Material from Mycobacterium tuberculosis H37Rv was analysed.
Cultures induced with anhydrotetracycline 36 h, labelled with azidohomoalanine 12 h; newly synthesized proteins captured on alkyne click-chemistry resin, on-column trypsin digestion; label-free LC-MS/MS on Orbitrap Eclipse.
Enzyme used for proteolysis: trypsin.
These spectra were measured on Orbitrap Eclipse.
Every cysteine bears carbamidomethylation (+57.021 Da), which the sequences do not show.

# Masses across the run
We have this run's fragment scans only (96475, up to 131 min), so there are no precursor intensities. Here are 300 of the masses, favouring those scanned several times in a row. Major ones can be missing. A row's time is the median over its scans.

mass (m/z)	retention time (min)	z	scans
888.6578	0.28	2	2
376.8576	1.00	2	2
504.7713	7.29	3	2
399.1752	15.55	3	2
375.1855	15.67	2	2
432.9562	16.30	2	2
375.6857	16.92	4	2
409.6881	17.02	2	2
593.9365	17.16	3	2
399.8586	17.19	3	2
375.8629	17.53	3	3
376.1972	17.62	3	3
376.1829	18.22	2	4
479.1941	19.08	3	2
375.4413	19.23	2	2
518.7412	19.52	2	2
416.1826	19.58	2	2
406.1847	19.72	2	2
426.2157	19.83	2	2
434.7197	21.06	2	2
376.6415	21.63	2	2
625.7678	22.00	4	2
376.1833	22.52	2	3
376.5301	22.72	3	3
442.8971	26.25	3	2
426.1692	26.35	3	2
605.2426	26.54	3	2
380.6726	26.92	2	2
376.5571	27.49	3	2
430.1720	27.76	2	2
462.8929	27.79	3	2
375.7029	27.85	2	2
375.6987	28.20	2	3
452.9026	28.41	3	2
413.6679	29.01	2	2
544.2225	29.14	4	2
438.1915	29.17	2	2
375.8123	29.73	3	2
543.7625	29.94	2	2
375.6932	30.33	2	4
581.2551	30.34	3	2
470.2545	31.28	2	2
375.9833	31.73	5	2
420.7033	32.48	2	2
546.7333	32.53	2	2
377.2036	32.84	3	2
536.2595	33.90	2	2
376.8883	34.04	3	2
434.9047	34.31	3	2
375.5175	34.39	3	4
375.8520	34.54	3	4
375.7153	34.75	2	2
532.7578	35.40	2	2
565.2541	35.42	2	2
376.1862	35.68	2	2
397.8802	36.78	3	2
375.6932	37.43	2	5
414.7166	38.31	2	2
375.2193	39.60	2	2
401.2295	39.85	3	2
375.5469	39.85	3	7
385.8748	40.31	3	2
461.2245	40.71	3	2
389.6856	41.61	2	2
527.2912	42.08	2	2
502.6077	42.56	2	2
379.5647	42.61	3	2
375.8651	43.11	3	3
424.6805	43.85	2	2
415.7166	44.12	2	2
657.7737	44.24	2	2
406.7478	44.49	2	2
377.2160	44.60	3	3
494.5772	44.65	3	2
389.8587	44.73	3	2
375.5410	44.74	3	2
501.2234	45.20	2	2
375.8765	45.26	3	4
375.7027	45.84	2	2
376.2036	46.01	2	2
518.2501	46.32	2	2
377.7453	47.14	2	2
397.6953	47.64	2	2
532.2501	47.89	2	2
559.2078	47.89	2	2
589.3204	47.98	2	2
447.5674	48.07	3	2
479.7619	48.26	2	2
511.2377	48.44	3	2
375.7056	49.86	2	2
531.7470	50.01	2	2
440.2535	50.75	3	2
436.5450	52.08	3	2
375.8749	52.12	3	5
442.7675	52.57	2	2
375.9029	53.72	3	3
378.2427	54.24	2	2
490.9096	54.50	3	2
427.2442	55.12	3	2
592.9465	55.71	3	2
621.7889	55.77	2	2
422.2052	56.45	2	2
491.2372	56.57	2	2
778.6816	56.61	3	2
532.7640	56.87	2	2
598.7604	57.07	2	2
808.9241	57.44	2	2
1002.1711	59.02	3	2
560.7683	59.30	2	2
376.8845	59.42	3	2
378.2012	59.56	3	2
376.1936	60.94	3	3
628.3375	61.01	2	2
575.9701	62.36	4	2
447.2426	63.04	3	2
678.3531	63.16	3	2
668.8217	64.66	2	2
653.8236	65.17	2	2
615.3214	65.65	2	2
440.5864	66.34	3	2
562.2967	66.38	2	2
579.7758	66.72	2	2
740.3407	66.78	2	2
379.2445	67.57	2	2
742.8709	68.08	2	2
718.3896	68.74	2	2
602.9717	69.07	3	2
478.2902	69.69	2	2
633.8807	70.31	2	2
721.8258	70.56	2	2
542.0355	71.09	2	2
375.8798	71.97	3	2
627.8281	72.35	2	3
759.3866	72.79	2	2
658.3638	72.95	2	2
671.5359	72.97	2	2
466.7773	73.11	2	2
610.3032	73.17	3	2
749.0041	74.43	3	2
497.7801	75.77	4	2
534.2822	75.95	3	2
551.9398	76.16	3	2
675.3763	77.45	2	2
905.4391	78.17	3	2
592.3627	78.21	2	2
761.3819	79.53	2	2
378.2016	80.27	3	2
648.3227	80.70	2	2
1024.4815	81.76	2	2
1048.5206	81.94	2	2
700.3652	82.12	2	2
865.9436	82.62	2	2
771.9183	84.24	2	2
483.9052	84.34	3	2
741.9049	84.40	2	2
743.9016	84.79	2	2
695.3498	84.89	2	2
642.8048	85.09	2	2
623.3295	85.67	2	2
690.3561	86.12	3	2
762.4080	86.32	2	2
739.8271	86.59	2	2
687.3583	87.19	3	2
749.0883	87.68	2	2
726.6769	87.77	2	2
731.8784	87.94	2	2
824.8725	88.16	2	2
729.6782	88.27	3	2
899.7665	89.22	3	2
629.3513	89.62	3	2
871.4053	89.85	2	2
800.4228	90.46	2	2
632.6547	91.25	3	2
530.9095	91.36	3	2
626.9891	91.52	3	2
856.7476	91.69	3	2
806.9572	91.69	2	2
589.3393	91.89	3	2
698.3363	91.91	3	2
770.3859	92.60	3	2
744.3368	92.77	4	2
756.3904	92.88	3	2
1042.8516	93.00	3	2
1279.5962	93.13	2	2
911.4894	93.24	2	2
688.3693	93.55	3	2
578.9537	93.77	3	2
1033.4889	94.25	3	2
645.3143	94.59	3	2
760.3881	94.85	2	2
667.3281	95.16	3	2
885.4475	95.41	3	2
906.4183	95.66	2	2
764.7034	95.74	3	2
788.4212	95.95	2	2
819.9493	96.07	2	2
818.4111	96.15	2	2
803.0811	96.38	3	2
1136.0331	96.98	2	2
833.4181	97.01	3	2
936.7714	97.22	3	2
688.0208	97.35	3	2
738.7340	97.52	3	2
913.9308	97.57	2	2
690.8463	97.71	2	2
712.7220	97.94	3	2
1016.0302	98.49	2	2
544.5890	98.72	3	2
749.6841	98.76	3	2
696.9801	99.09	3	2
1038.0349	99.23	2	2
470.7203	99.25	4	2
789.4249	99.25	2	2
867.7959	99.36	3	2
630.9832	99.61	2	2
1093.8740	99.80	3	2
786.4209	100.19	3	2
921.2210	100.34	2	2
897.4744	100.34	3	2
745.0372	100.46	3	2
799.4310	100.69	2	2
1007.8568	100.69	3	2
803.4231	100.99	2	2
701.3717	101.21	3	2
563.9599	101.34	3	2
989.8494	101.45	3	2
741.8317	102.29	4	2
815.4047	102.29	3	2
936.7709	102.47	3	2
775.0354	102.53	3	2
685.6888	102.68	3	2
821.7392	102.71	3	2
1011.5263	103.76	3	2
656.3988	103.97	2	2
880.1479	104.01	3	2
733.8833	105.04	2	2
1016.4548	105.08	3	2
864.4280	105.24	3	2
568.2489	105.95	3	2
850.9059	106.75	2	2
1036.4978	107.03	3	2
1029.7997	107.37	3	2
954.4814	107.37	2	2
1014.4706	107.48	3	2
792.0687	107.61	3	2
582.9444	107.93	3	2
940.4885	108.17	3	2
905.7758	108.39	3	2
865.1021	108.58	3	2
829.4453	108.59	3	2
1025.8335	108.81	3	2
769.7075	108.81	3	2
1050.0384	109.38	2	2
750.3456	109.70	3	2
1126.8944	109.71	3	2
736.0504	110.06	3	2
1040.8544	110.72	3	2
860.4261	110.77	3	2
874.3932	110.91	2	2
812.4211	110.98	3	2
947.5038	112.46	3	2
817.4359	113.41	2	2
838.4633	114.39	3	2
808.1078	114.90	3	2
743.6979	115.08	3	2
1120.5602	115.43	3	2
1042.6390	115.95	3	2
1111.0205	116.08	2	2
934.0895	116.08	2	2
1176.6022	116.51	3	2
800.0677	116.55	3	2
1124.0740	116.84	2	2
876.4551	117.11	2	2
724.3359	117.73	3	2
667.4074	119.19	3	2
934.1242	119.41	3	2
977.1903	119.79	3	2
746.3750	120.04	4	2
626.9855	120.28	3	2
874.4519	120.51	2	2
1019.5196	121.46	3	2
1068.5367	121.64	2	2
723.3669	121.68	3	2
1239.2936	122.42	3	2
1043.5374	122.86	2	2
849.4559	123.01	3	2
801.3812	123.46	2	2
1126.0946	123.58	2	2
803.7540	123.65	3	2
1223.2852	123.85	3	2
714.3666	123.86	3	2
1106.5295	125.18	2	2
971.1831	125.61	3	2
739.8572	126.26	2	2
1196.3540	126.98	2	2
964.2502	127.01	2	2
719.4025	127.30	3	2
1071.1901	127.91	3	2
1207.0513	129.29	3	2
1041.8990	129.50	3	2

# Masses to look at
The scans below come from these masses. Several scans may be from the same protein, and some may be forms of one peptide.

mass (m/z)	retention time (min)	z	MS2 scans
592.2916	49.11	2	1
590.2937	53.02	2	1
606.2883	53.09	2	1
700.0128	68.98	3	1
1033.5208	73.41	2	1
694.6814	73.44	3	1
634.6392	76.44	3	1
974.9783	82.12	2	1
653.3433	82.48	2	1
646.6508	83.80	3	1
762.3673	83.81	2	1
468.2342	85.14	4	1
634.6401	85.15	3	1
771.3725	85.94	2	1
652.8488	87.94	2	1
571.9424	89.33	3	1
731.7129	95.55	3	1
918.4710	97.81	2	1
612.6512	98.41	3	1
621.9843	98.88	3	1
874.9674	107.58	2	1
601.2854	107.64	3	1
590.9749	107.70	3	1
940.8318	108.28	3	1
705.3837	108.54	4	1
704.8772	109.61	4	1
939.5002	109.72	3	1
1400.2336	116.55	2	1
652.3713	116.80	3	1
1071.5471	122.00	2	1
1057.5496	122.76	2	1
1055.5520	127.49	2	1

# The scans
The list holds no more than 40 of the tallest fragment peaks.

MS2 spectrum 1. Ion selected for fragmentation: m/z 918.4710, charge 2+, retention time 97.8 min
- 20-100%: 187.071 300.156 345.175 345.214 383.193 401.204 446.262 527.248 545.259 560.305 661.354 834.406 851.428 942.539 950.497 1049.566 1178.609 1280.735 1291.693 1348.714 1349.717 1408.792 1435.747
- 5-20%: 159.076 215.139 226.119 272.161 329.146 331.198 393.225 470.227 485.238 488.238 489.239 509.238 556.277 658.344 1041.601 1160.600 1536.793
Putative IDs:
1. DAITSGIEVVW(+3.99)TNTPTK	0.90
From: Catalase-peroxidase (katG, P9WIE5)
Identified fragments:
y_10 1178.609
y_8 950.497
y_7 851.428
y_3 345.214
y_9 1049.566
b_3 300.156
y_6 661.354
y_12 iso1 1349.717
y_12 1348.714
b_6-H2O 527.248
b_4 401.204
y_13 1435.747
b_2 187.071
b_6 545.259
y_5 560.305
b_4-H2O 383.193
y_7-NH3 834.406
y_4 446.262
y_11 1291.693
a_2 159.076
y_10-H2O 1160.600
y_14 1536.793
b_5-H2O 470.227
int(IT) 215.139
b_5 488.238
b_7 658.344
a_3 272.161

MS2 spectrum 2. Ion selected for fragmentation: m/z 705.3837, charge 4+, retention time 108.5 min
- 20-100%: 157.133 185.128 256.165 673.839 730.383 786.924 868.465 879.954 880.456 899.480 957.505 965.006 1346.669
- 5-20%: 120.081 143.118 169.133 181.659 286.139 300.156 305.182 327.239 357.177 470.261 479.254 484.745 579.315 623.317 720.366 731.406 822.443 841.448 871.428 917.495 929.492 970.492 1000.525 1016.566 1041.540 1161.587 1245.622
Putative IDs:
1. QTLLWQDPVPAVSHDLVGEAEIASLK via the M+2 peak	0.45
From: Catalase-peroxidase (katG, P9WIE5), if the peptide is right
Identified fragments:
y_17(2+) 868.465
y_9-H2O 899.480
b_14(2+) 786.924
y_9 917.495
int(VGEA) 357.177
b_18-NH3(2+) 970.492
b_10-NH3 1161.587
int(VGE) 286.139
y_10 1016.566
y_17(3+) 579.315

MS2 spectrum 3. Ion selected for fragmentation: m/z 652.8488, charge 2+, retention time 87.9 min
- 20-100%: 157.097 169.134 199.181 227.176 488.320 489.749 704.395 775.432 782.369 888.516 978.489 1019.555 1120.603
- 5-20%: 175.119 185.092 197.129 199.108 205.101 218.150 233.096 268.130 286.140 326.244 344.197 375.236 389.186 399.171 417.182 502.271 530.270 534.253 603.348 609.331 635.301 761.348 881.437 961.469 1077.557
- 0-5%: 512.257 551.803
Putative IDs:
1. SPTMLATDLSLR	0.99
From: Catalase-peroxidase (katG, P9WIE5)
Identified fragments:
y_7 775.432
y_8 888.516
y_6 704.395
y_9 1019.555
y_10 1120.603
y_4 488.320
a_2 157.097
b_3 286.140
b_3-H2O 268.130
b_4 417.182
b_2 185.092
b_4-H2O 399.171
b_5 530.270
y_5 603.348
a_5 502.271
int(TM-CO) 205.101
a_4 389.186
y_11(2+) 609.331
y_1 175.119
int(TM) 233.096
y_3 375.236
int(PT) 199.108
b_5-H2O 512.257
y_10-H2O(2+) 551.803
Probable second peptide in the scan: ILVPVFTSNDAK/2 at m/z 652.37, with y_2 218.150, b_2 227.176, b_3 326.244, y_5 534.253, y_6 635.301, y_7 782.369, y_8 881.437, y_9 978.489, y_10 1077.557

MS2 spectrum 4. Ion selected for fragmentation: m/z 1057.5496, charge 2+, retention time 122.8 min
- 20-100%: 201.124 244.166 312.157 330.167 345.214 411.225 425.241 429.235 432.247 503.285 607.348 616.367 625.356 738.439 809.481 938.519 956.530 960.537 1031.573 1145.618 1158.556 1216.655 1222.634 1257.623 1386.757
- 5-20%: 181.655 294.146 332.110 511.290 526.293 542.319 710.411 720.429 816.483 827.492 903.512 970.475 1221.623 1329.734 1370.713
Putative IDs:
1. ASGLTVSQLVSTAW(+3.99)AAASSFR	0.35
From: Catalase-peroxidase (katG, P9WIE5), if the peptide is right
Identified fragments:
y_12 1257.623
y_11 1158.556
y_13 1370.713
b_6-H2O 511.290
y_9 970.475

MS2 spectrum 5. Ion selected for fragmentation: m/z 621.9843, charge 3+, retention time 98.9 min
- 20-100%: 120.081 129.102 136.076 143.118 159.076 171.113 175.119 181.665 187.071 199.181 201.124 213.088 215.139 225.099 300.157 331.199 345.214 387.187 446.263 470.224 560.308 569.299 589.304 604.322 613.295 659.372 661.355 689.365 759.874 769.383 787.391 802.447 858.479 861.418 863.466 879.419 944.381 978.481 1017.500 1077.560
Relative to scan 1, this peptide measures about 28.00 Da heavier. The peaks in common include that scan's b_2, b_3, y_3, y_4, y_5 and y_6. Moved by the same mass: scan 1's y_7 to 879.419, y_8 to 978.481, y_9 to 1077.560.
Putative IDs:
1. DAITSGIEVVW(+31.99)TNTPTK	0.90
From: Catalase-peroxidase (katG, P9WIE5)
Identified fragments:
y_6 661.355
y_3 345.214
y_7-H2O 861.418
y_7 879.419
y_1-H2O 129.102
b_3 300.157
a_2 159.076
int(IT) 215.139
y_8 978.481
int(GI-CO) 143.118
b_5-H2O 470.224
y_5 560.308
b_8-H2O 769.383
b_2 187.071
y_9 1077.560
int(GI) 171.113
int(SGIE) 387.187
b_8 787.391
y_4 446.263

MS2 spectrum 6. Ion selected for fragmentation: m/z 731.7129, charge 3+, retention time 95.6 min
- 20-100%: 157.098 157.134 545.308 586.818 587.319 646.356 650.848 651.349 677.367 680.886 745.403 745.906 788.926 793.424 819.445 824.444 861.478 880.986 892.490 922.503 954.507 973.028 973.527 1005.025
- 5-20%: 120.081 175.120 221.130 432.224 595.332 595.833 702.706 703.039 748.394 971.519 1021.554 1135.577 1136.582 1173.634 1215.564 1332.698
Putative IDs:
1. SPTM(+15.99)LATDLSLRVDPIYER	0.90
From: Catalase-peroxidase (katG, P9WIE5)
Identified fragments:
y_14(2+) 824.444
y_5 677.367
y_15(2+) 880.986
y_13(2+) 788.926
y_11(2+) 680.886
y_17-CH4SO(2+) iso1 973.527
y_17(2+) 1005.025
y_16-CH4SO(2+) 922.503
y_16(2+) 954.507
y_17-CH4SO(2+) 973.028
a_2 157.098
y_18(3+) iso1 703.039
y_1 175.120
y_18(3+) 702.706

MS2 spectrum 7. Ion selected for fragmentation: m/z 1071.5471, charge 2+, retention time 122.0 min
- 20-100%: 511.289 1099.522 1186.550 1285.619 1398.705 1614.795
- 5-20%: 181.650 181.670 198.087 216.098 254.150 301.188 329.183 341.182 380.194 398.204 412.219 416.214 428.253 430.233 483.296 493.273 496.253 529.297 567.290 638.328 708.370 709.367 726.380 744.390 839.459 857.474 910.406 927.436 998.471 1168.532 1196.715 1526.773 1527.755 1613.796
Putative IDs:
1. ASGLTVSQLVSTAW(+31.99)AAASSFR	0.90
From: Catalase-peroxidase (katG, P9WIE5)
Identified fragments:
y_11 1186.550
y_12 1285.619
y_13 1398.705
y_10 1099.522
b_6-H2O 511.289
y_15 iso1 1614.795
y_9 998.471
y_15 1613.796
b_5-H2O 412.219
y_6 638.328
y_5 567.290
y_8 927.436
b_3-H2O 198.087
y_4 496.253
y_7 709.367
a_4 301.188
b_6 529.297
b_4 329.183
y_8-NH3 910.406
b_9-H2O 839.459
b_5 430.233
int(VSQL) 428.253
b_9 857.474
b_8-H2O 726.380
b_8 744.390
int(TVSQ) 416.214
b_3 216.098
y_14 1526.773
y_11-H2O 1168.532

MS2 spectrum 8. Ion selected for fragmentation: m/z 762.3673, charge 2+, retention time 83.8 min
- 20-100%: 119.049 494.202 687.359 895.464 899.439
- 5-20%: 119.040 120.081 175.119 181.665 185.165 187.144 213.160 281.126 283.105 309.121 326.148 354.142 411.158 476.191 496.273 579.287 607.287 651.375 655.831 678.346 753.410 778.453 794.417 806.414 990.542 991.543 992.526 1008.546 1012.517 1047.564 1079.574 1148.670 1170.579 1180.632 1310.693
Putative IDs:
1. D(-18.01)GAGAGTIPDPFGGPGR	0.35
From: Catalase-peroxidase (katG, P9WIE5), if the peptide is right
Identified fragments:
y_7 687.359
y_9 899.439
b_7-H2O 494.202
y_1 175.119
b_5 354.142
b_8-H2O 607.287
a_5 326.148
y_10 1012.517
y_12 1170.579
Imm-F 120.081
b_6 411.158
b_4 283.105

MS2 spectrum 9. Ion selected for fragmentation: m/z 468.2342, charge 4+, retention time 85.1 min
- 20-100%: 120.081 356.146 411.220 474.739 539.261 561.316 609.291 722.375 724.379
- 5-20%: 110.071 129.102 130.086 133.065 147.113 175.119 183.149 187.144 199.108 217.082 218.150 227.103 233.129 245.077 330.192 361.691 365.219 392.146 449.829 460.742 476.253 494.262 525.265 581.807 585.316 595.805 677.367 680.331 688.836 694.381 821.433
Putative IDs:
1. RWLEHPEELADEFAK	0.99
From: Catalase-peroxidase (katG, P9WIE5)
Identified fragments:
b_8(2+) 539.261
b_5 722.375
b_7(2+) 474.739
y_5 609.291
int(PEE) 356.146
Imm-F 120.081
y_2 218.150
b_4 585.316
b_5(2+) 361.691
b_9(2+) 595.805
y_3 365.219
int(PE) 227.103
y_1-H2O 129.102
a_5 694.381
y_1 147.113
y_4 494.262
int(DE) 245.077
y_6 680.331
y_1-NH3 130.086
y_4-H2O 476.253
int(PE-CO) 199.108
Imm-H 110.071
int(DEF) 392.146
b_11(2+) 688.836
int(DE-CO) 217.082

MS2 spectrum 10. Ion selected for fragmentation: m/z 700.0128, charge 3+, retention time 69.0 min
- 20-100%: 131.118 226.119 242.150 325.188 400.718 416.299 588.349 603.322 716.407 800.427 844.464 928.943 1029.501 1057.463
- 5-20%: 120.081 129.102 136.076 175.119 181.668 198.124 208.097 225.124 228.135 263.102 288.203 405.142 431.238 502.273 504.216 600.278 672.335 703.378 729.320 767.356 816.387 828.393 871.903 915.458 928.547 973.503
Putative IDs:
1. LQPQVGW(+31.99)EVNDPDGDLRK	0.35
From: Catalase-peroxidase (katG, P9WIE5), if the peptide is right
Identified fragments:
y_7 800.427
int(QP) 226.119
y_16(2+) 928.943
y_3 416.299
y_7(2+) 400.718
b_2 242.150
y_5 588.349
int(PQV) 325.188
y_9 1029.501
b_2-NH3 225.124
int(PQVGW(+31.99)E) 729.320
int(QP-CO) 198.124
y_6 703.378
int(QV) 228.135
int(PQVGW(+31.99)) 600.278
y_8 915.458
y_14(2+) 816.387
int(GW(+31.99)E) 405.142
y_1-H2O 129.102
y_15-NH3(2+) 871.903

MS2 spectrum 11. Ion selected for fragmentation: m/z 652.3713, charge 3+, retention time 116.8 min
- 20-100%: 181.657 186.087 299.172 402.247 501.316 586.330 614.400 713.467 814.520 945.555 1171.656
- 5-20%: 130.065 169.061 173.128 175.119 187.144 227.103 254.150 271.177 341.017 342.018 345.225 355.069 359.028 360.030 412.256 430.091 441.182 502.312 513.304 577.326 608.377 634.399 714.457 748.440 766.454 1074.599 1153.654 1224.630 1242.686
Putative IDs:
1. ANLLTLSAPEMTVLVGGLR	0.99
From: Catalase-peroxidase (katG, P9WIE5)
Identified fragments:
y_6 614.400
y_4 402.247
y_5 501.316
b_3 299.172
y_7 713.467
y_11 1171.656
b_2 186.087
y_8 814.520
y_9 945.555
y_11(2+) 586.330
int(PE) 227.103
y_3 345.225
y_10 1074.599
y_11-H2O(2+) 577.326
y_1 175.119
b_6-H2O 608.377
b_5 513.304
b_12-H2O 1224.630
b_2-NH3 169.061
b_4 412.256
a_3 271.177
b_8-H2O 766.454
y_12 1242.686

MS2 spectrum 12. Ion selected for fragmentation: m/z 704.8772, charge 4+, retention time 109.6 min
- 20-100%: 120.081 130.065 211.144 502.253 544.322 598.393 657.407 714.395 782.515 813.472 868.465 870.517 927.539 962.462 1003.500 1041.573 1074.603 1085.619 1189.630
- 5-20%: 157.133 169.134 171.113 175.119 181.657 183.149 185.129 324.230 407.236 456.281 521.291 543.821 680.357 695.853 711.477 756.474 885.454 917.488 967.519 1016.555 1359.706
Putative IDs:
1. QTLLWQDPVPAVSHDLVGEAEIASLK	0.60
From: Catalase-peroxidase (katG, P9WIE5), if the peptide is right
Identified fragments:
y_17(2+) 868.465
y_7-NH3 714.395
y_9 917.488
y_10 1016.555
b_7 885.454
b_4 456.281
Probable second peptide in the scan: APHTPPLVIDFGGGVLGALQR/3 at m/z 705.73, with y_1 175.119, y_5 544.322, y_6 657.407, y_7 756.474, y_9 870.517, y_10 927.539, b_10 1041.573, y_11 1074.603, y_12 1189.630, b_14 1359.706

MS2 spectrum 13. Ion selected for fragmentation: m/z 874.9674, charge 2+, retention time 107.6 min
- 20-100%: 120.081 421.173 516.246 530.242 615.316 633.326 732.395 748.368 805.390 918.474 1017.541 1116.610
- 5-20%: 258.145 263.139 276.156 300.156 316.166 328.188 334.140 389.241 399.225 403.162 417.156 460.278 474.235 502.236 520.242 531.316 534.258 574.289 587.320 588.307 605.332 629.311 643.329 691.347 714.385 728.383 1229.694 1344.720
Putative IDs:
1. VSFADLVVLGGCAAIEK	0.99
From: Catalase-peroxidase (katG, P9WIE5)
Identified fragments:
y_8 805.390
y_10 1017.541
y_9 918.474
y_11 1116.610
b_6 633.326
b_6-H2O 615.316
y_7 748.368
b_7 732.395
Imm-F 120.081
int(SFAD) 421.173
b_3-H2O 316.166
int(FAD) 334.140
b_5-H2O 502.236
b_5 520.242
y_4 460.278
y_3 389.241
b_7-H2O 714.385
y_13 1344.720
y_2 276.156
y_12 1229.694
y_5 531.316
a_6 605.332
y_2-H2O 258.145
int(DLV) 328.188
y_6 691.347
int(ADLV) 399.225
int(ADL) 300.156

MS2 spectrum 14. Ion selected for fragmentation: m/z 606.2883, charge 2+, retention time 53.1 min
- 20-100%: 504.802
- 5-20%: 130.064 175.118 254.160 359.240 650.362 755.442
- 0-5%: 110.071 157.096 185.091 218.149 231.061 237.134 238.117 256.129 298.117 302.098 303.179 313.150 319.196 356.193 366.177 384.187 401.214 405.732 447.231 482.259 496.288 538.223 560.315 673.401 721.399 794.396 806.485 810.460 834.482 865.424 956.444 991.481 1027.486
Putative IDs:
1. SPAGAW(+31.99)QYTAK	0.40
From: Catalase-peroxidase (katG, P9WIE5), if the peptide is right
Identified fragments:
a_2 157.096
b_5 384.187
b_3 256.129
b_2 185.091
b_4 313.150
y_8 956.444
y_4 482.259
y_9 1027.486
a_5 356.193
y_3 319.196
y_2 218.149
b_5-H2O 366.177
b_3-H2O 238.117

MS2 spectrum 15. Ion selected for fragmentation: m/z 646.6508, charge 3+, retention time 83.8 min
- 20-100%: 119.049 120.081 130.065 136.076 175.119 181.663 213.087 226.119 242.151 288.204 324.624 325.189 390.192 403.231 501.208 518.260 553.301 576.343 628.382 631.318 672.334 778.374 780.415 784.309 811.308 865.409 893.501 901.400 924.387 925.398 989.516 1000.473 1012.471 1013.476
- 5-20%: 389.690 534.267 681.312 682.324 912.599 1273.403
Putative IDs:
1. LQPQVGWEVNDPDGDLR	0.85
From: Catalase-peroxidase (katG, P9WIE5)
Identified fragments:
y_6 672.334
y_2 288.204
y_1 175.119
y_3 403.231
b_2 242.151
y_8 901.400
y_9 1000.473
Probable second peptide in the scan: RNDDM(+15.99)YLFSPYDVER/3 at m/z 645.96, with b_4 501.208, y_4 518.260, y_6 778.374, b_6 811.308, y_7 865.409, b_7 924.387, y_8 1012.471

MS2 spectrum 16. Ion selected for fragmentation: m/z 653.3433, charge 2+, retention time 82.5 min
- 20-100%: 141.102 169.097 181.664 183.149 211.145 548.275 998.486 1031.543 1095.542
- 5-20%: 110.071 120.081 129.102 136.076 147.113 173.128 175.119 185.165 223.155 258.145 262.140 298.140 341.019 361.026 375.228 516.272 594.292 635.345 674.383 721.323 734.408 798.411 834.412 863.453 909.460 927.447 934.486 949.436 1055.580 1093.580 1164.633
Putative IDs:
1. PLPAEYM(+15.99)LLDK	0.99
From: Catalase-peroxidase (katG, P9WIE5)
Identified fragments:
a_2 183.149
y_9(2+) 548.275
y_9 1095.542
y_9-CH4SO 1031.543
y_8 998.486
b_2 211.145
int(PA) 169.097
int(PA-CO) 141.102
y_7 927.447
y_9-CH4SO(2+) 516.272
int(PAEYM(+15.99)L) 721.323
int(PAE) 298.140
y_8-CH4SO 934.486
y_7-CH4SO 863.453
y_2 262.140
y_6 798.411
y_1-H2O 129.102
Imm-Y 136.076
y_5 635.345
y_3 375.228
y_1 147.113
y_6-CH4SO 734.408

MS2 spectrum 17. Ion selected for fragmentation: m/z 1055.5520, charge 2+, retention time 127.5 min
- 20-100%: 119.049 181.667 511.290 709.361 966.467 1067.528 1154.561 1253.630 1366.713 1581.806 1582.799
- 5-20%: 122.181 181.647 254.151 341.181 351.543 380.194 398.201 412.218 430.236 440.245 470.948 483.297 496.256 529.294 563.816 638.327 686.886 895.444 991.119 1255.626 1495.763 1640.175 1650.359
Relative to scan 7, this peptide measures about 31.99 Da lighter. Recurring here: scan 7's b_6, y_4, y_6 and y_7. Shifted by that mass: scan 7's y_8 to 895.444, y_10 to 1067.528, y_11 to 1154.561, y_12 to 1253.630, y_13 to 1366.713.
Putative IDs:
1. ASGLTVSQLVSTAWAAASSFR	0.99
From: Catalase-peroxidase (katG, P9WIE5)
Identified fragments:
y_11 1154.561
y_12 1253.630
y_13 1366.713
y_7 709.361
y_10 1067.528
b_6-H2O 511.290
y_15 iso1 1582.799
y_15 1581.806
y_8 895.444
b_5-H2O 412.218
y_6 638.327
y_4 496.256
b_6 529.294

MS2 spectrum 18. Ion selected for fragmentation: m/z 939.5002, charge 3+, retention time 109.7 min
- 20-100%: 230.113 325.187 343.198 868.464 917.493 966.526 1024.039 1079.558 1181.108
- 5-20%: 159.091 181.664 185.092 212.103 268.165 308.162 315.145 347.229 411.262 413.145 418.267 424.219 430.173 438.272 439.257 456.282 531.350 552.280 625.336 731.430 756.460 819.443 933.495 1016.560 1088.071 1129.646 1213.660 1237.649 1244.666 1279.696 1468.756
Putative IDs:
1. QTLLWQDPVPAVSHDLVGEAEIASLK	0.99
From: Catalase-peroxidase (katG, P9WIE5)
Identified fragments:
y_17(2+) 868.464
y_19(2+) 966.526
y_21-NH3(2+) 1079.558
y_9 917.493
b_3-H2O 325.187
b_2 230.113
b_3 343.198
y_22(2+) 1181.108
y_20(2+) 1024.039
y_10 1016.560
b_4-NH3 439.257
b_4 456.282
b_5-NH3 625.336
b_2-H2O 212.103
Imm-W 159.091
y_4 418.267
y_11 1129.646
b_4-H2O 438.272
y_23(2+) 1237.649
y_12 1244.666
int(WQD) 430.173
y_3 347.229
precursor-H2O(3+) 933.495
int(WQ) 315.145
y_21(2+) 1088.071
y_7 731.430
y_5 531.350
y_14 1468.756
int(VPA) 268.165

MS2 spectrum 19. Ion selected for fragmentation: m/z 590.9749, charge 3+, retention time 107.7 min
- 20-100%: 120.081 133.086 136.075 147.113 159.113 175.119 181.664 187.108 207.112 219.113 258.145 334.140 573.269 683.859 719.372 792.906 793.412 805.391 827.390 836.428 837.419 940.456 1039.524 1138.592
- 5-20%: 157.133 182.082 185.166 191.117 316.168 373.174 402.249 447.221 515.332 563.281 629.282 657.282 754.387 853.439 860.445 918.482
Compared with scan 13, the neutral mass is about 21.98 Da heavier. The peaks in common include scan 13's y_8 and y_9. Shifted by that mass: scan 13's b_7 to 754.387.
Putative IDs:
1. VSFADLVVLGGCAAIEK plus a sodium ion in place of a proton (+21.982 Da), site not determined	0.90
From: Catalase-peroxidase (katG, P9WIE5)
Identified fragments:
y_16(2+) 836.428
Imm-F 120.081
y_15(2+) iso1 793.412
y_15(2+) 792.906
y_14(2+) 719.372
y_8 805.391
a_2 159.113
y_13(2+) 683.859
b_2 187.108
y_1 147.113
int(FA) 219.113
y_2-H2O 258.145
b_7 754.387
b_3-H2O 316.168
b_8 853.439
y_9 918.482
int(FA-CO) 191.117

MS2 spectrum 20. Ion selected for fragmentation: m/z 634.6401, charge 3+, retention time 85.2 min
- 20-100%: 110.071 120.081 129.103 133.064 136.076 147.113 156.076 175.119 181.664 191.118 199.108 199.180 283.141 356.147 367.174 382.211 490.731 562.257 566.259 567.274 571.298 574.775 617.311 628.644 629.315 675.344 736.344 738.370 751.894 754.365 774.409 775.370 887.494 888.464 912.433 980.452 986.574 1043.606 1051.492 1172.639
Putative IDs:
1. RW(+31.99)LEHPEELADEFAK	0.35
From: Catalase-peroxidase (katG, P9WIE5), if the peptide is right
Identified fragments:
Imm-F 120.081
Imm-H 110.071
y_9 1051.492
y_1-H2O 129.103
y_10(2+) 574.775
b_7 980.452
b_5 754.365
precursor-H2O(3+) 628.644
b_7(2+) 490.731
int(PEE) 356.147
b_4 617.311
y_1 147.113
b_5-H2O 736.344
y_10-NH3(2+) 566.259

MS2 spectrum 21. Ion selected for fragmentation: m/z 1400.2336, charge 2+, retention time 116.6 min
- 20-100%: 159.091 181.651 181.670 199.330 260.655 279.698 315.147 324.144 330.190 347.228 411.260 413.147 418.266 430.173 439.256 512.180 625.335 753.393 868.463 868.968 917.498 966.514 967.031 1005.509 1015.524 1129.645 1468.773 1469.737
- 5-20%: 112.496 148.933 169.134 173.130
Against scan 18, this peptide measures about 17.03 Da lighter. The peaks in common include scan 18's y_3, y_4, y_9, y_11, y_14 and y_17(2+). Shifted by that mass: scan 18's b_4 to 439.256.
Putative IDs:
1. (-17.03)-QTLLWQDPVPAVSHDLVGEAEIASLK	0.90
From: Catalase-peroxidase (katG, P9WIE5)
Identified fragments:
b_5 625.335
b_4 439.256
y_17(2+) iso1 868.968
int(WQD) 430.173
y_17(2+) 868.463
a_4 411.260
Imm-W 159.091
y_9 917.498
y_4 418.266
y_3 347.228
y_11 1129.645
y_20-NH3(2+) 1015.524
b_6 753.393
y_14 1468.773
int(WQ) 315.147

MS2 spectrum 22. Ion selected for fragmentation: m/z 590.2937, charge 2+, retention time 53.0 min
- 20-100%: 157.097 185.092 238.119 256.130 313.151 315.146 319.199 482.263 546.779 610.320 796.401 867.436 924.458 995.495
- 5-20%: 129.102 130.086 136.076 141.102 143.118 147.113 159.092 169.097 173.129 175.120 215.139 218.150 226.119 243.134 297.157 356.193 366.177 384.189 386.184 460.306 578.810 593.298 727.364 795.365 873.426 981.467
Putative IDs:
1. SPAGAWQYTAK	0.99
From: Catalase-peroxidase (katG, P9WIE5)
Identified fragments:
a_2 157.097
y_8 924.458
y_9 995.495
b_2 185.092
y_6 796.401
y_4 482.263
b_3 256.130
y_3 319.199
y_10(2+) 546.779
y_5 610.320
b_3-H2O 238.119
int(WQ) 315.146
y_7 867.436
b_4 313.151
Imm-W 159.092
int(PA-CO) 141.102
int(PA) 169.097
b_5 384.189
y_2 218.150
y_1-H2O 129.102
y_1 147.113
y_5-NH3 593.298
int(PAG) 226.119
int(PAGA) 297.157
y_1-NH3 130.086
a_5 356.193
int(AWQ) 386.184
b_5-H2O 366.177
Imm-Y 136.076

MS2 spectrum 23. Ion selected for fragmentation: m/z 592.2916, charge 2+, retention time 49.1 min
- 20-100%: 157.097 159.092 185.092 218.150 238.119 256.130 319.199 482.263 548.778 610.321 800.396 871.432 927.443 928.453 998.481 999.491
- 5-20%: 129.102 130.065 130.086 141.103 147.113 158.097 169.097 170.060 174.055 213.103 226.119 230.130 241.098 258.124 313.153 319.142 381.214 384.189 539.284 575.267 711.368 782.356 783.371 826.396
Compared with scan 22, the neutral mass is about 4.00 Da heavier. The peaks in common include that scan's b_3, b_4, b_5, y_1, y_2, y_3, y_4 and y_5. Moved by the same mass, divided by the ion's charge: scan 22's y_6 to 800.396, y_7 to 871.432, y_8 to 928.453, y_9 to 999.491, y_10(2+) to 548.778.
Putative IDs:
1. SPAGAW(+3.99)QYTAK	0.90
From: Catalase-peroxidase (katG, P9WIE5)
Identified fragments:
y_8 928.453
y_9 999.491
a_2 157.097
b_2 185.092
y_10(2+) 548.778
y_5 610.321
y_6 800.396
Imm-W 159.092
y_4 482.263
y_7 871.432
b_3 256.130
b_3-H2O 238.119
y_2 218.150
y_3 319.199
y_1 147.113
int(PA-CO) 141.103
int(PA) 169.097
int(PAG) 226.119
b_4 313.153
y_6-NH3 783.371
y_1-H2O 129.102
int(W(+3.99)Q) 319.142
y_1-NH3 130.086
b_5 384.189

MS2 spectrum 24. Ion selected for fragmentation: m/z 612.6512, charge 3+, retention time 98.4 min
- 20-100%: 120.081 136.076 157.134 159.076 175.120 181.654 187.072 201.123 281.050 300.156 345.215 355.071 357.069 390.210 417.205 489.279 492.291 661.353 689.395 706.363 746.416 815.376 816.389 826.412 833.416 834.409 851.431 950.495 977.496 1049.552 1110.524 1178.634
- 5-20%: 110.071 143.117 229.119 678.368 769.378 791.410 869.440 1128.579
Putative IDs:
1. DAITSGIEVVW(+3.99)TNTPTK	0.40
From: Catalase-peroxidase (katG, P9WIE5), if the peptide is right
Identified fragments:
y_7 851.431
y_6 661.353
y_8 950.495
y_7-H2O 833.416
a_2 159.076
y_7-NH3 834.409
y_3 345.215
b_2 187.072
b_3 300.156
b_8-H2O 769.378

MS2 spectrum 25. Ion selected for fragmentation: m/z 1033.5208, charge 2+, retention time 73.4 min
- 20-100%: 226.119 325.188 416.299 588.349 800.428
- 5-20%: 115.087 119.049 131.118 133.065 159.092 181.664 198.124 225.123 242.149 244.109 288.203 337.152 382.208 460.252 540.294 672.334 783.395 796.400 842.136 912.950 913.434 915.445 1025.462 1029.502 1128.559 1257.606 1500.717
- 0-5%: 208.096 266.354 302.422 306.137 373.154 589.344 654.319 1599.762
Relative to scan 15, this peptide measures about 128.10 Da heavier. Recurring here: scan 15's b_2. Moved by the same mass: that scan's y_2 to 416.299 (y_3 here), y_6 to 800.428 (y_7 here), y_8 to 1029.502 (y_9 here), y_9 to 1128.559 (y_10 here).
Putative IDs:
1. LQPQVGWEVNDPDGDLRK	0.99
From: Catalase-peroxidase (katG, P9WIE5)
Identified fragments:
y_7 800.428
int(QP) 226.119
y_3 416.299
y_5 588.349
int(PQV) 325.188
y_16(2+) 912.950
y_13 1500.717
y_9 1029.502
int(QP-CO) 198.124
b_2 242.149
y_11 1257.606
y_10 1128.559
int(PQVG) 382.208
Imm-W 159.092
y_8 915.445
y_7-NH3 783.395
b_2-NH3 225.123
int(GW) 244.109
int(GWE) 373.154
y_14 1599.762
int(PDGDLR) 654.319

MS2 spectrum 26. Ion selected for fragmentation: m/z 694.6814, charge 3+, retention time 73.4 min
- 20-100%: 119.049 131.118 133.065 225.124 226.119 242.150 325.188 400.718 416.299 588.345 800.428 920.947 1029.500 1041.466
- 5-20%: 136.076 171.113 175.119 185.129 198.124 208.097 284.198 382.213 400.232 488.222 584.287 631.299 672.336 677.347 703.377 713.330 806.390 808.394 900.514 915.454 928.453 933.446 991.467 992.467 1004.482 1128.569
Against scan 25, this peptide measures about 16.00 Da heavier. Recurring here: scan 25's b_2, y_3, y_5, y_7, y_8, y_9 and y_10. Shifted by that mass, divided by the ion's charge: that scan's y_16(2+) to 920.947.
Putative IDs:
1. LQPQVGW(+15.99)EVNDPDGDLRK	0.70
From: Catalase-peroxidase (katG, P9WIE5), if the peptide is right
Identified fragments:
y_7 800.428
int(QP) 226.119
y_16(2+) 920.947
y_3 416.299
b_2 242.150
y_5 588.345
y_7(2+) 400.718
int(PQV) 325.188
b_2-NH3 225.124
y_9 1029.500
int(PQVGW(+15.99)E) 713.330
y_10 1128.569
y_8 915.454
y_6 703.377
y_14(2+) 808.394
int(PQVGW(+15.99)) 584.287
int(PQVG) 382.213
int(QP-CO) 198.124

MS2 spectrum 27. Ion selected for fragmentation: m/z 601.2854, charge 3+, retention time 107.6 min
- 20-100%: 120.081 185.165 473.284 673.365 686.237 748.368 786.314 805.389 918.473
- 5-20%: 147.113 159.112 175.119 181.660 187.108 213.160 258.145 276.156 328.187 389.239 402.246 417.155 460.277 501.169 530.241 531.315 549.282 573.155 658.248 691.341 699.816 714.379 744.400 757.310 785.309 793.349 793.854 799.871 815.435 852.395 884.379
Compared with scan 13, this peptide measures about 52.91 Da heavier. The peaks in common include that scan's y_2, y_3, y_4, y_5, y_6, y_7, y_8 and y_9. Moved by the same mass: scan 13's b_5 to 573.155, b_6 to 686.237, b_7 to 785.309.
Putative IDs:
1. VSFADLVVLGGCAAIEK and an iron(III) ion in place of three protons (+52.911 Da), position not fixed by the fragments	0.90
From: Catalase-peroxidase (katG, P9WIE5)
Identified fragments:
y_8 805.389
b_6 686.237
Imm-F 120.081
int(LV-CO) 185.165
y_9 918.473
y_7 748.368
b_2 187.108
a_2 159.112
y_5 531.315
b_7 785.309
b_5 573.155
y_2-H2O 258.145
y_4 460.277
b_8 884.379
y_1 147.113
a_7 757.310
y_2 276.156
y_3 389.239
y_6 691.341
int(LV) 213.160

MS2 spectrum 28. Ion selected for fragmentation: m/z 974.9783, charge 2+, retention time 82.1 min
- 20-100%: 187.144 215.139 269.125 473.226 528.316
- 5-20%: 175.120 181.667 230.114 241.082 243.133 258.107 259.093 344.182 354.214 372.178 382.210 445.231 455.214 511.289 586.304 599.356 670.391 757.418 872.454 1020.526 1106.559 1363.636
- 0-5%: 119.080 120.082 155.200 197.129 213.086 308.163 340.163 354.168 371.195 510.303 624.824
Putative IDs:
1. TLEEIQESFN(+0.98)SAAPGNIK	0.99
From: Catalase-peroxidase (katG, P9WIE5)
Identified fragments:
y_5 528.316
a_2 187.144
b_2 215.139
int(PGN) 269.125
b_4 473.226
b_3 344.182
y_8 757.418
y_9 872.454
int(EE) 259.093
int(PGNI) 382.210
int(SAA) 230.114
y_6 599.356
y_11 1106.559
y_5-NH3 511.289
int(EE-H2O) 241.082
int(LE) 243.133
b_4-H2O 455.214
y_13 1363.636
y_7 670.391
int(QE) 258.107
int(LEE) 372.178
b_5 586.304
a_4 445.231
int(EIQ) 371.195
int(LEE-H2O) 354.168
int(APGN) 340.163
b_2-H2O 197.129
Imm-F 120.082

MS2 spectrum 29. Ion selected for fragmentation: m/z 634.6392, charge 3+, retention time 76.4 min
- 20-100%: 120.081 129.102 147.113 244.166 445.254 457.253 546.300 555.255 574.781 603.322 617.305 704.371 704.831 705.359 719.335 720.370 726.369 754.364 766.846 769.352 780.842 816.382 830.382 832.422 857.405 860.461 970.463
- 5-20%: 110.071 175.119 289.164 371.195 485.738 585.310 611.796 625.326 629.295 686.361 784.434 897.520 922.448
Compared with scan 9, the neutral mass is about 31.99 Da heavier. The peaks in common include scan 9's y_1. Shifted by that mass, divided by the ion's charge: that scan's b_4 to 617.305, b_5 to 754.364, b_8(2+) to 555.255, b_9(2+) to 611.796, b_11(2+) to 704.831.
Putative IDs:
1. RW(+31.99)LEHPEELADEFAK	0.85
From: Catalase-peroxidase (katG, P9WIE5)
Identified fragments:
b_5 754.364
b_4 617.305
b_11(2+) 704.831
y_1-H2O 129.102
b_8(2+) 555.255
b_12(2+) 769.352
a_5 726.369
y_1 147.113
y_10(2+) 574.781
Imm-F 120.081
b_9(2+) 611.796
y_8 922.448
Imm-H 110.071

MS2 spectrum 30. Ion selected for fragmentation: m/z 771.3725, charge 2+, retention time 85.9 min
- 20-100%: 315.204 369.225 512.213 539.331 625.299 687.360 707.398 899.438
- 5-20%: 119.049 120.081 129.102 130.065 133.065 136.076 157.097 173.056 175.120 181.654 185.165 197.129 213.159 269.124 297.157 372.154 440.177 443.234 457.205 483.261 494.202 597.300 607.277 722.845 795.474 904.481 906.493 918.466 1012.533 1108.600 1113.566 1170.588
Putative IDs:
1. DGAGAGTIPDPFGGPGR	0.99
From: Catalase-peroxidase (katG, P9WIE5)
Identified fragments:
y_9 899.438
y_7 687.360
b_7-H2O 512.213
b_8-H2O 625.299
y_12 1170.588
y_1 175.120
y_10 1012.533
b_5 372.154
int(PDPF) 457.205
y_11 1113.566
y_5 443.234
Imm-F 120.081
int(GGPG) 269.124
b_2 173.056

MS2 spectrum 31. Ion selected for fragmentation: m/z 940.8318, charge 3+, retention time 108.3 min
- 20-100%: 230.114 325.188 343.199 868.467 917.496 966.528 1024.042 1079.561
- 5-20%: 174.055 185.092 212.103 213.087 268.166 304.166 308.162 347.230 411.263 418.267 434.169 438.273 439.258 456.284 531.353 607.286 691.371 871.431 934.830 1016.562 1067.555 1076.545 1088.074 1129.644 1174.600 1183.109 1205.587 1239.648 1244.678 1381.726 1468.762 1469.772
Relative to scan 18, this peptide measures about 3.99 Da heavier. Shared peaks include scan 18's y_10, y_11, y_12, y_14, y_17(2+), y_19(2+), y_20(2+) and y_21(2+). Moved by the same mass, divided by the ion's charge: that scan's y_22(2+) to 1183.109, y_23(2+) to 1239.648.
Putative IDs:
1. QTLLW(+3.99)QDPVPAVSHDLVGEAEIASLK	0.90
From: Catalase-peroxidase (katG, P9WIE5)
Identified fragments:
y_17(2+) 868.467
y_19(2+) 966.528
b_2 230.114
y_9 917.496
b_3-H2O 325.188
b_3 343.199
y_20(2+) 1024.042
y_21-NH3(2+) 1079.561
precursor-H2O(3+) 934.830
y_10 1016.562
y_12 1244.678
y_22(2+) 1183.109
b_2-H2O 212.103
y_4 418.267
y_11 1129.644
y_14 iso1 1469.772
y_22-NH3(2+) 1174.600
y_14 1468.762
y_3 347.230
b_4 456.284
y_23(2+) 1239.648
b_4-NH3 439.258
b_7-H2O 871.431
y_13(2+) 691.371
y_21(2+) 1088.074
int(W(+3.99)QD) 434.169
int(PAVSHD) 607.286
int(LW(+3.99)) 304.166
y_13 1381.726
y_5 531.353
b_4-H2O 438.273
b_2-NH3 213.087
int(VPA) 268.166
b_9-H2O 1067.555

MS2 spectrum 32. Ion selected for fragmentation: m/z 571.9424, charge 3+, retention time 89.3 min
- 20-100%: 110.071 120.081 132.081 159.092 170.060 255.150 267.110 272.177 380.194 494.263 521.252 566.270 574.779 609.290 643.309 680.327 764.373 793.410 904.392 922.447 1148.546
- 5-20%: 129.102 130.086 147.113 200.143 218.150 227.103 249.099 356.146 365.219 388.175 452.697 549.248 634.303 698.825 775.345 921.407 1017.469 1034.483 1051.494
Against scan 9, this peptide measures about 156.10 Da lighter. Shared peaks include that scan's y_1, y_2, y_3, y_4, y_5 and y_6. Shifted by that mass: that scan's b_5 to 566.270 (b_4 here).
Putative IDs:
1. WLEHPEELADEFAK	0.99
From: Catalase-peroxidase (katG, P9WIE5)
Identified fragments:
y_10 1148.546
Imm-W 159.092
y_6 680.327
y_13(2+) 764.373
y_10(2+) 574.779
y_8 922.447
int(LEH) 380.194
y_5 609.290
b_4 566.270
y_4 494.263
int(EH) 267.110
y_11(2+) 643.309
a_2 272.177
y_7 793.410
Imm-H 110.071
Imm-F 120.081
int(EH-H2O) 249.099
y_2 218.150
y_9 1051.494
y_3 365.219
y_1 147.113
int(PEE) 356.146
y_11-H2O(2+) 634.303
b_7 921.407
y_12-H2O(2+) 698.825
y_1-H2O 129.102
int(PE) 227.103
b_13-H2O(2+) 775.345
b_8 1034.483
y_1-NH3 130.086

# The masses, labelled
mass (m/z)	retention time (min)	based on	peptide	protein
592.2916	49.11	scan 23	SPAGAW(+3.99)QYTAK	katG
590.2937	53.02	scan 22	SPAGAWQYTAK	katG
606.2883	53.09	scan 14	SPAGAW(+31.99)QYTAK (only a guess)	katG, if the peptide is right
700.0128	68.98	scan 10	LQPQVGW(+31.99)EVNDPDGDLRK (only a guess)	katG, if the peptide is right
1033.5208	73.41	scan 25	LQPQVGWEVNDPDGDLRK	katG
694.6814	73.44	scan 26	LQPQVGW(+15.99)EVNDPDGDLRK (uncertain)	katG, if the peptide is right
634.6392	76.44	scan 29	RW(+31.99)LEHPEELADEFAK	katG
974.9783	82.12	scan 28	TLEEIQESFN(+0.98)SAAPGNIK	katG
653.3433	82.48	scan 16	PLPAEYM(+15.99)LLDK	katG
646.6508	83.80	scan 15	LQPQVGWEVNDPDGDLR	katG
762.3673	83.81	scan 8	D(-18.01)GAGAGTIPDPFGGPGR (only a guess)	katG, if the peptide is right
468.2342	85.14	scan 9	RWLEHPEELADEFAK	katG
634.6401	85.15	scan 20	RW(+31.99)LEHPEELADEFAK (only a guess)	katG, if the peptide is right
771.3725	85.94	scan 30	DGAGAGTIPDPFGGPGR	katG
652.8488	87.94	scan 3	SPTMLATDLSLR	katG
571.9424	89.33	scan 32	WLEHPEELADEFAK	katG
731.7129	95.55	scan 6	SPTM(+15.99)LATDLSLRVDPIYER	katG
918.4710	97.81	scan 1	DAITSGIEVVW(+3.99)TNTPTK	katG
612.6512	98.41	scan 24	DAITSGIEVVW(+3.99)TNTPTK (only a guess)	katG, if the peptide is right
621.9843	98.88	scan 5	DAITSGIEVVW(+31.99)TNTPTK	katG
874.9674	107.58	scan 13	VSFADLVVLGGCAAIEK	katG
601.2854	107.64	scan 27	VSFADLVVLGGCAAIEK with an iron(III) ion in place of three protons (+52.911 Da) (unlocalised)	katG
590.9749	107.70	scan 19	VSFADLVVLGGCAAIEK + a sodium ion in place of a proton (+21.982 Da) (site open)	katG
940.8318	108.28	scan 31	QTLLW(+3.99)QDPVPAVSHDLVGEAEIASLK	katG
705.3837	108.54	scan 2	QTLLWQDPVPAVSHDLVGEAEIASLK via the M+2 peak (only a guess)	katG, if the peptide is right
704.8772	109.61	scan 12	QTLLWQDPVPAVSHDLVGEAEIASLK (uncertain)	katG, if the peptide is right
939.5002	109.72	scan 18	QTLLWQDPVPAVSHDLVGEAEIASLK	katG
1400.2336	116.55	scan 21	(-17.03)-QTLLWQDPVPAVSHDLVGEAEIASLK	katG
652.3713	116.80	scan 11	ANLLTLSAPEMTVLVGGLR	katG
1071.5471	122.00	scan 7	ASGLTVSQLVSTAW(+31.99)AAASSFR	katG
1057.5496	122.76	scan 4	ASGLTVSQLVSTAW(+3.99)AAASSFR (only a guess)	katG, if the peptide is right
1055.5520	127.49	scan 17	ASGLTVSQLVSTAWAAASSFR	katG

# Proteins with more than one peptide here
- Scans 1, 3, 5, 6, 7, 9, 11, 13, 15, 16, 17, 18, 19, 21, 22, 23, 25, 27, 28, 29, 30, 31 and 32: 15 peptides of Catalase-peroxidase (katG, P9WIE5). These scans cover residues 311-327, 346-392, 396-410, 434-459, 464-484, 499-516, 520-554 and 603-632 of its 740 residues. Scans 2, 4, 8, 10, 12, 14, 20, 24 and 26 may belong here too.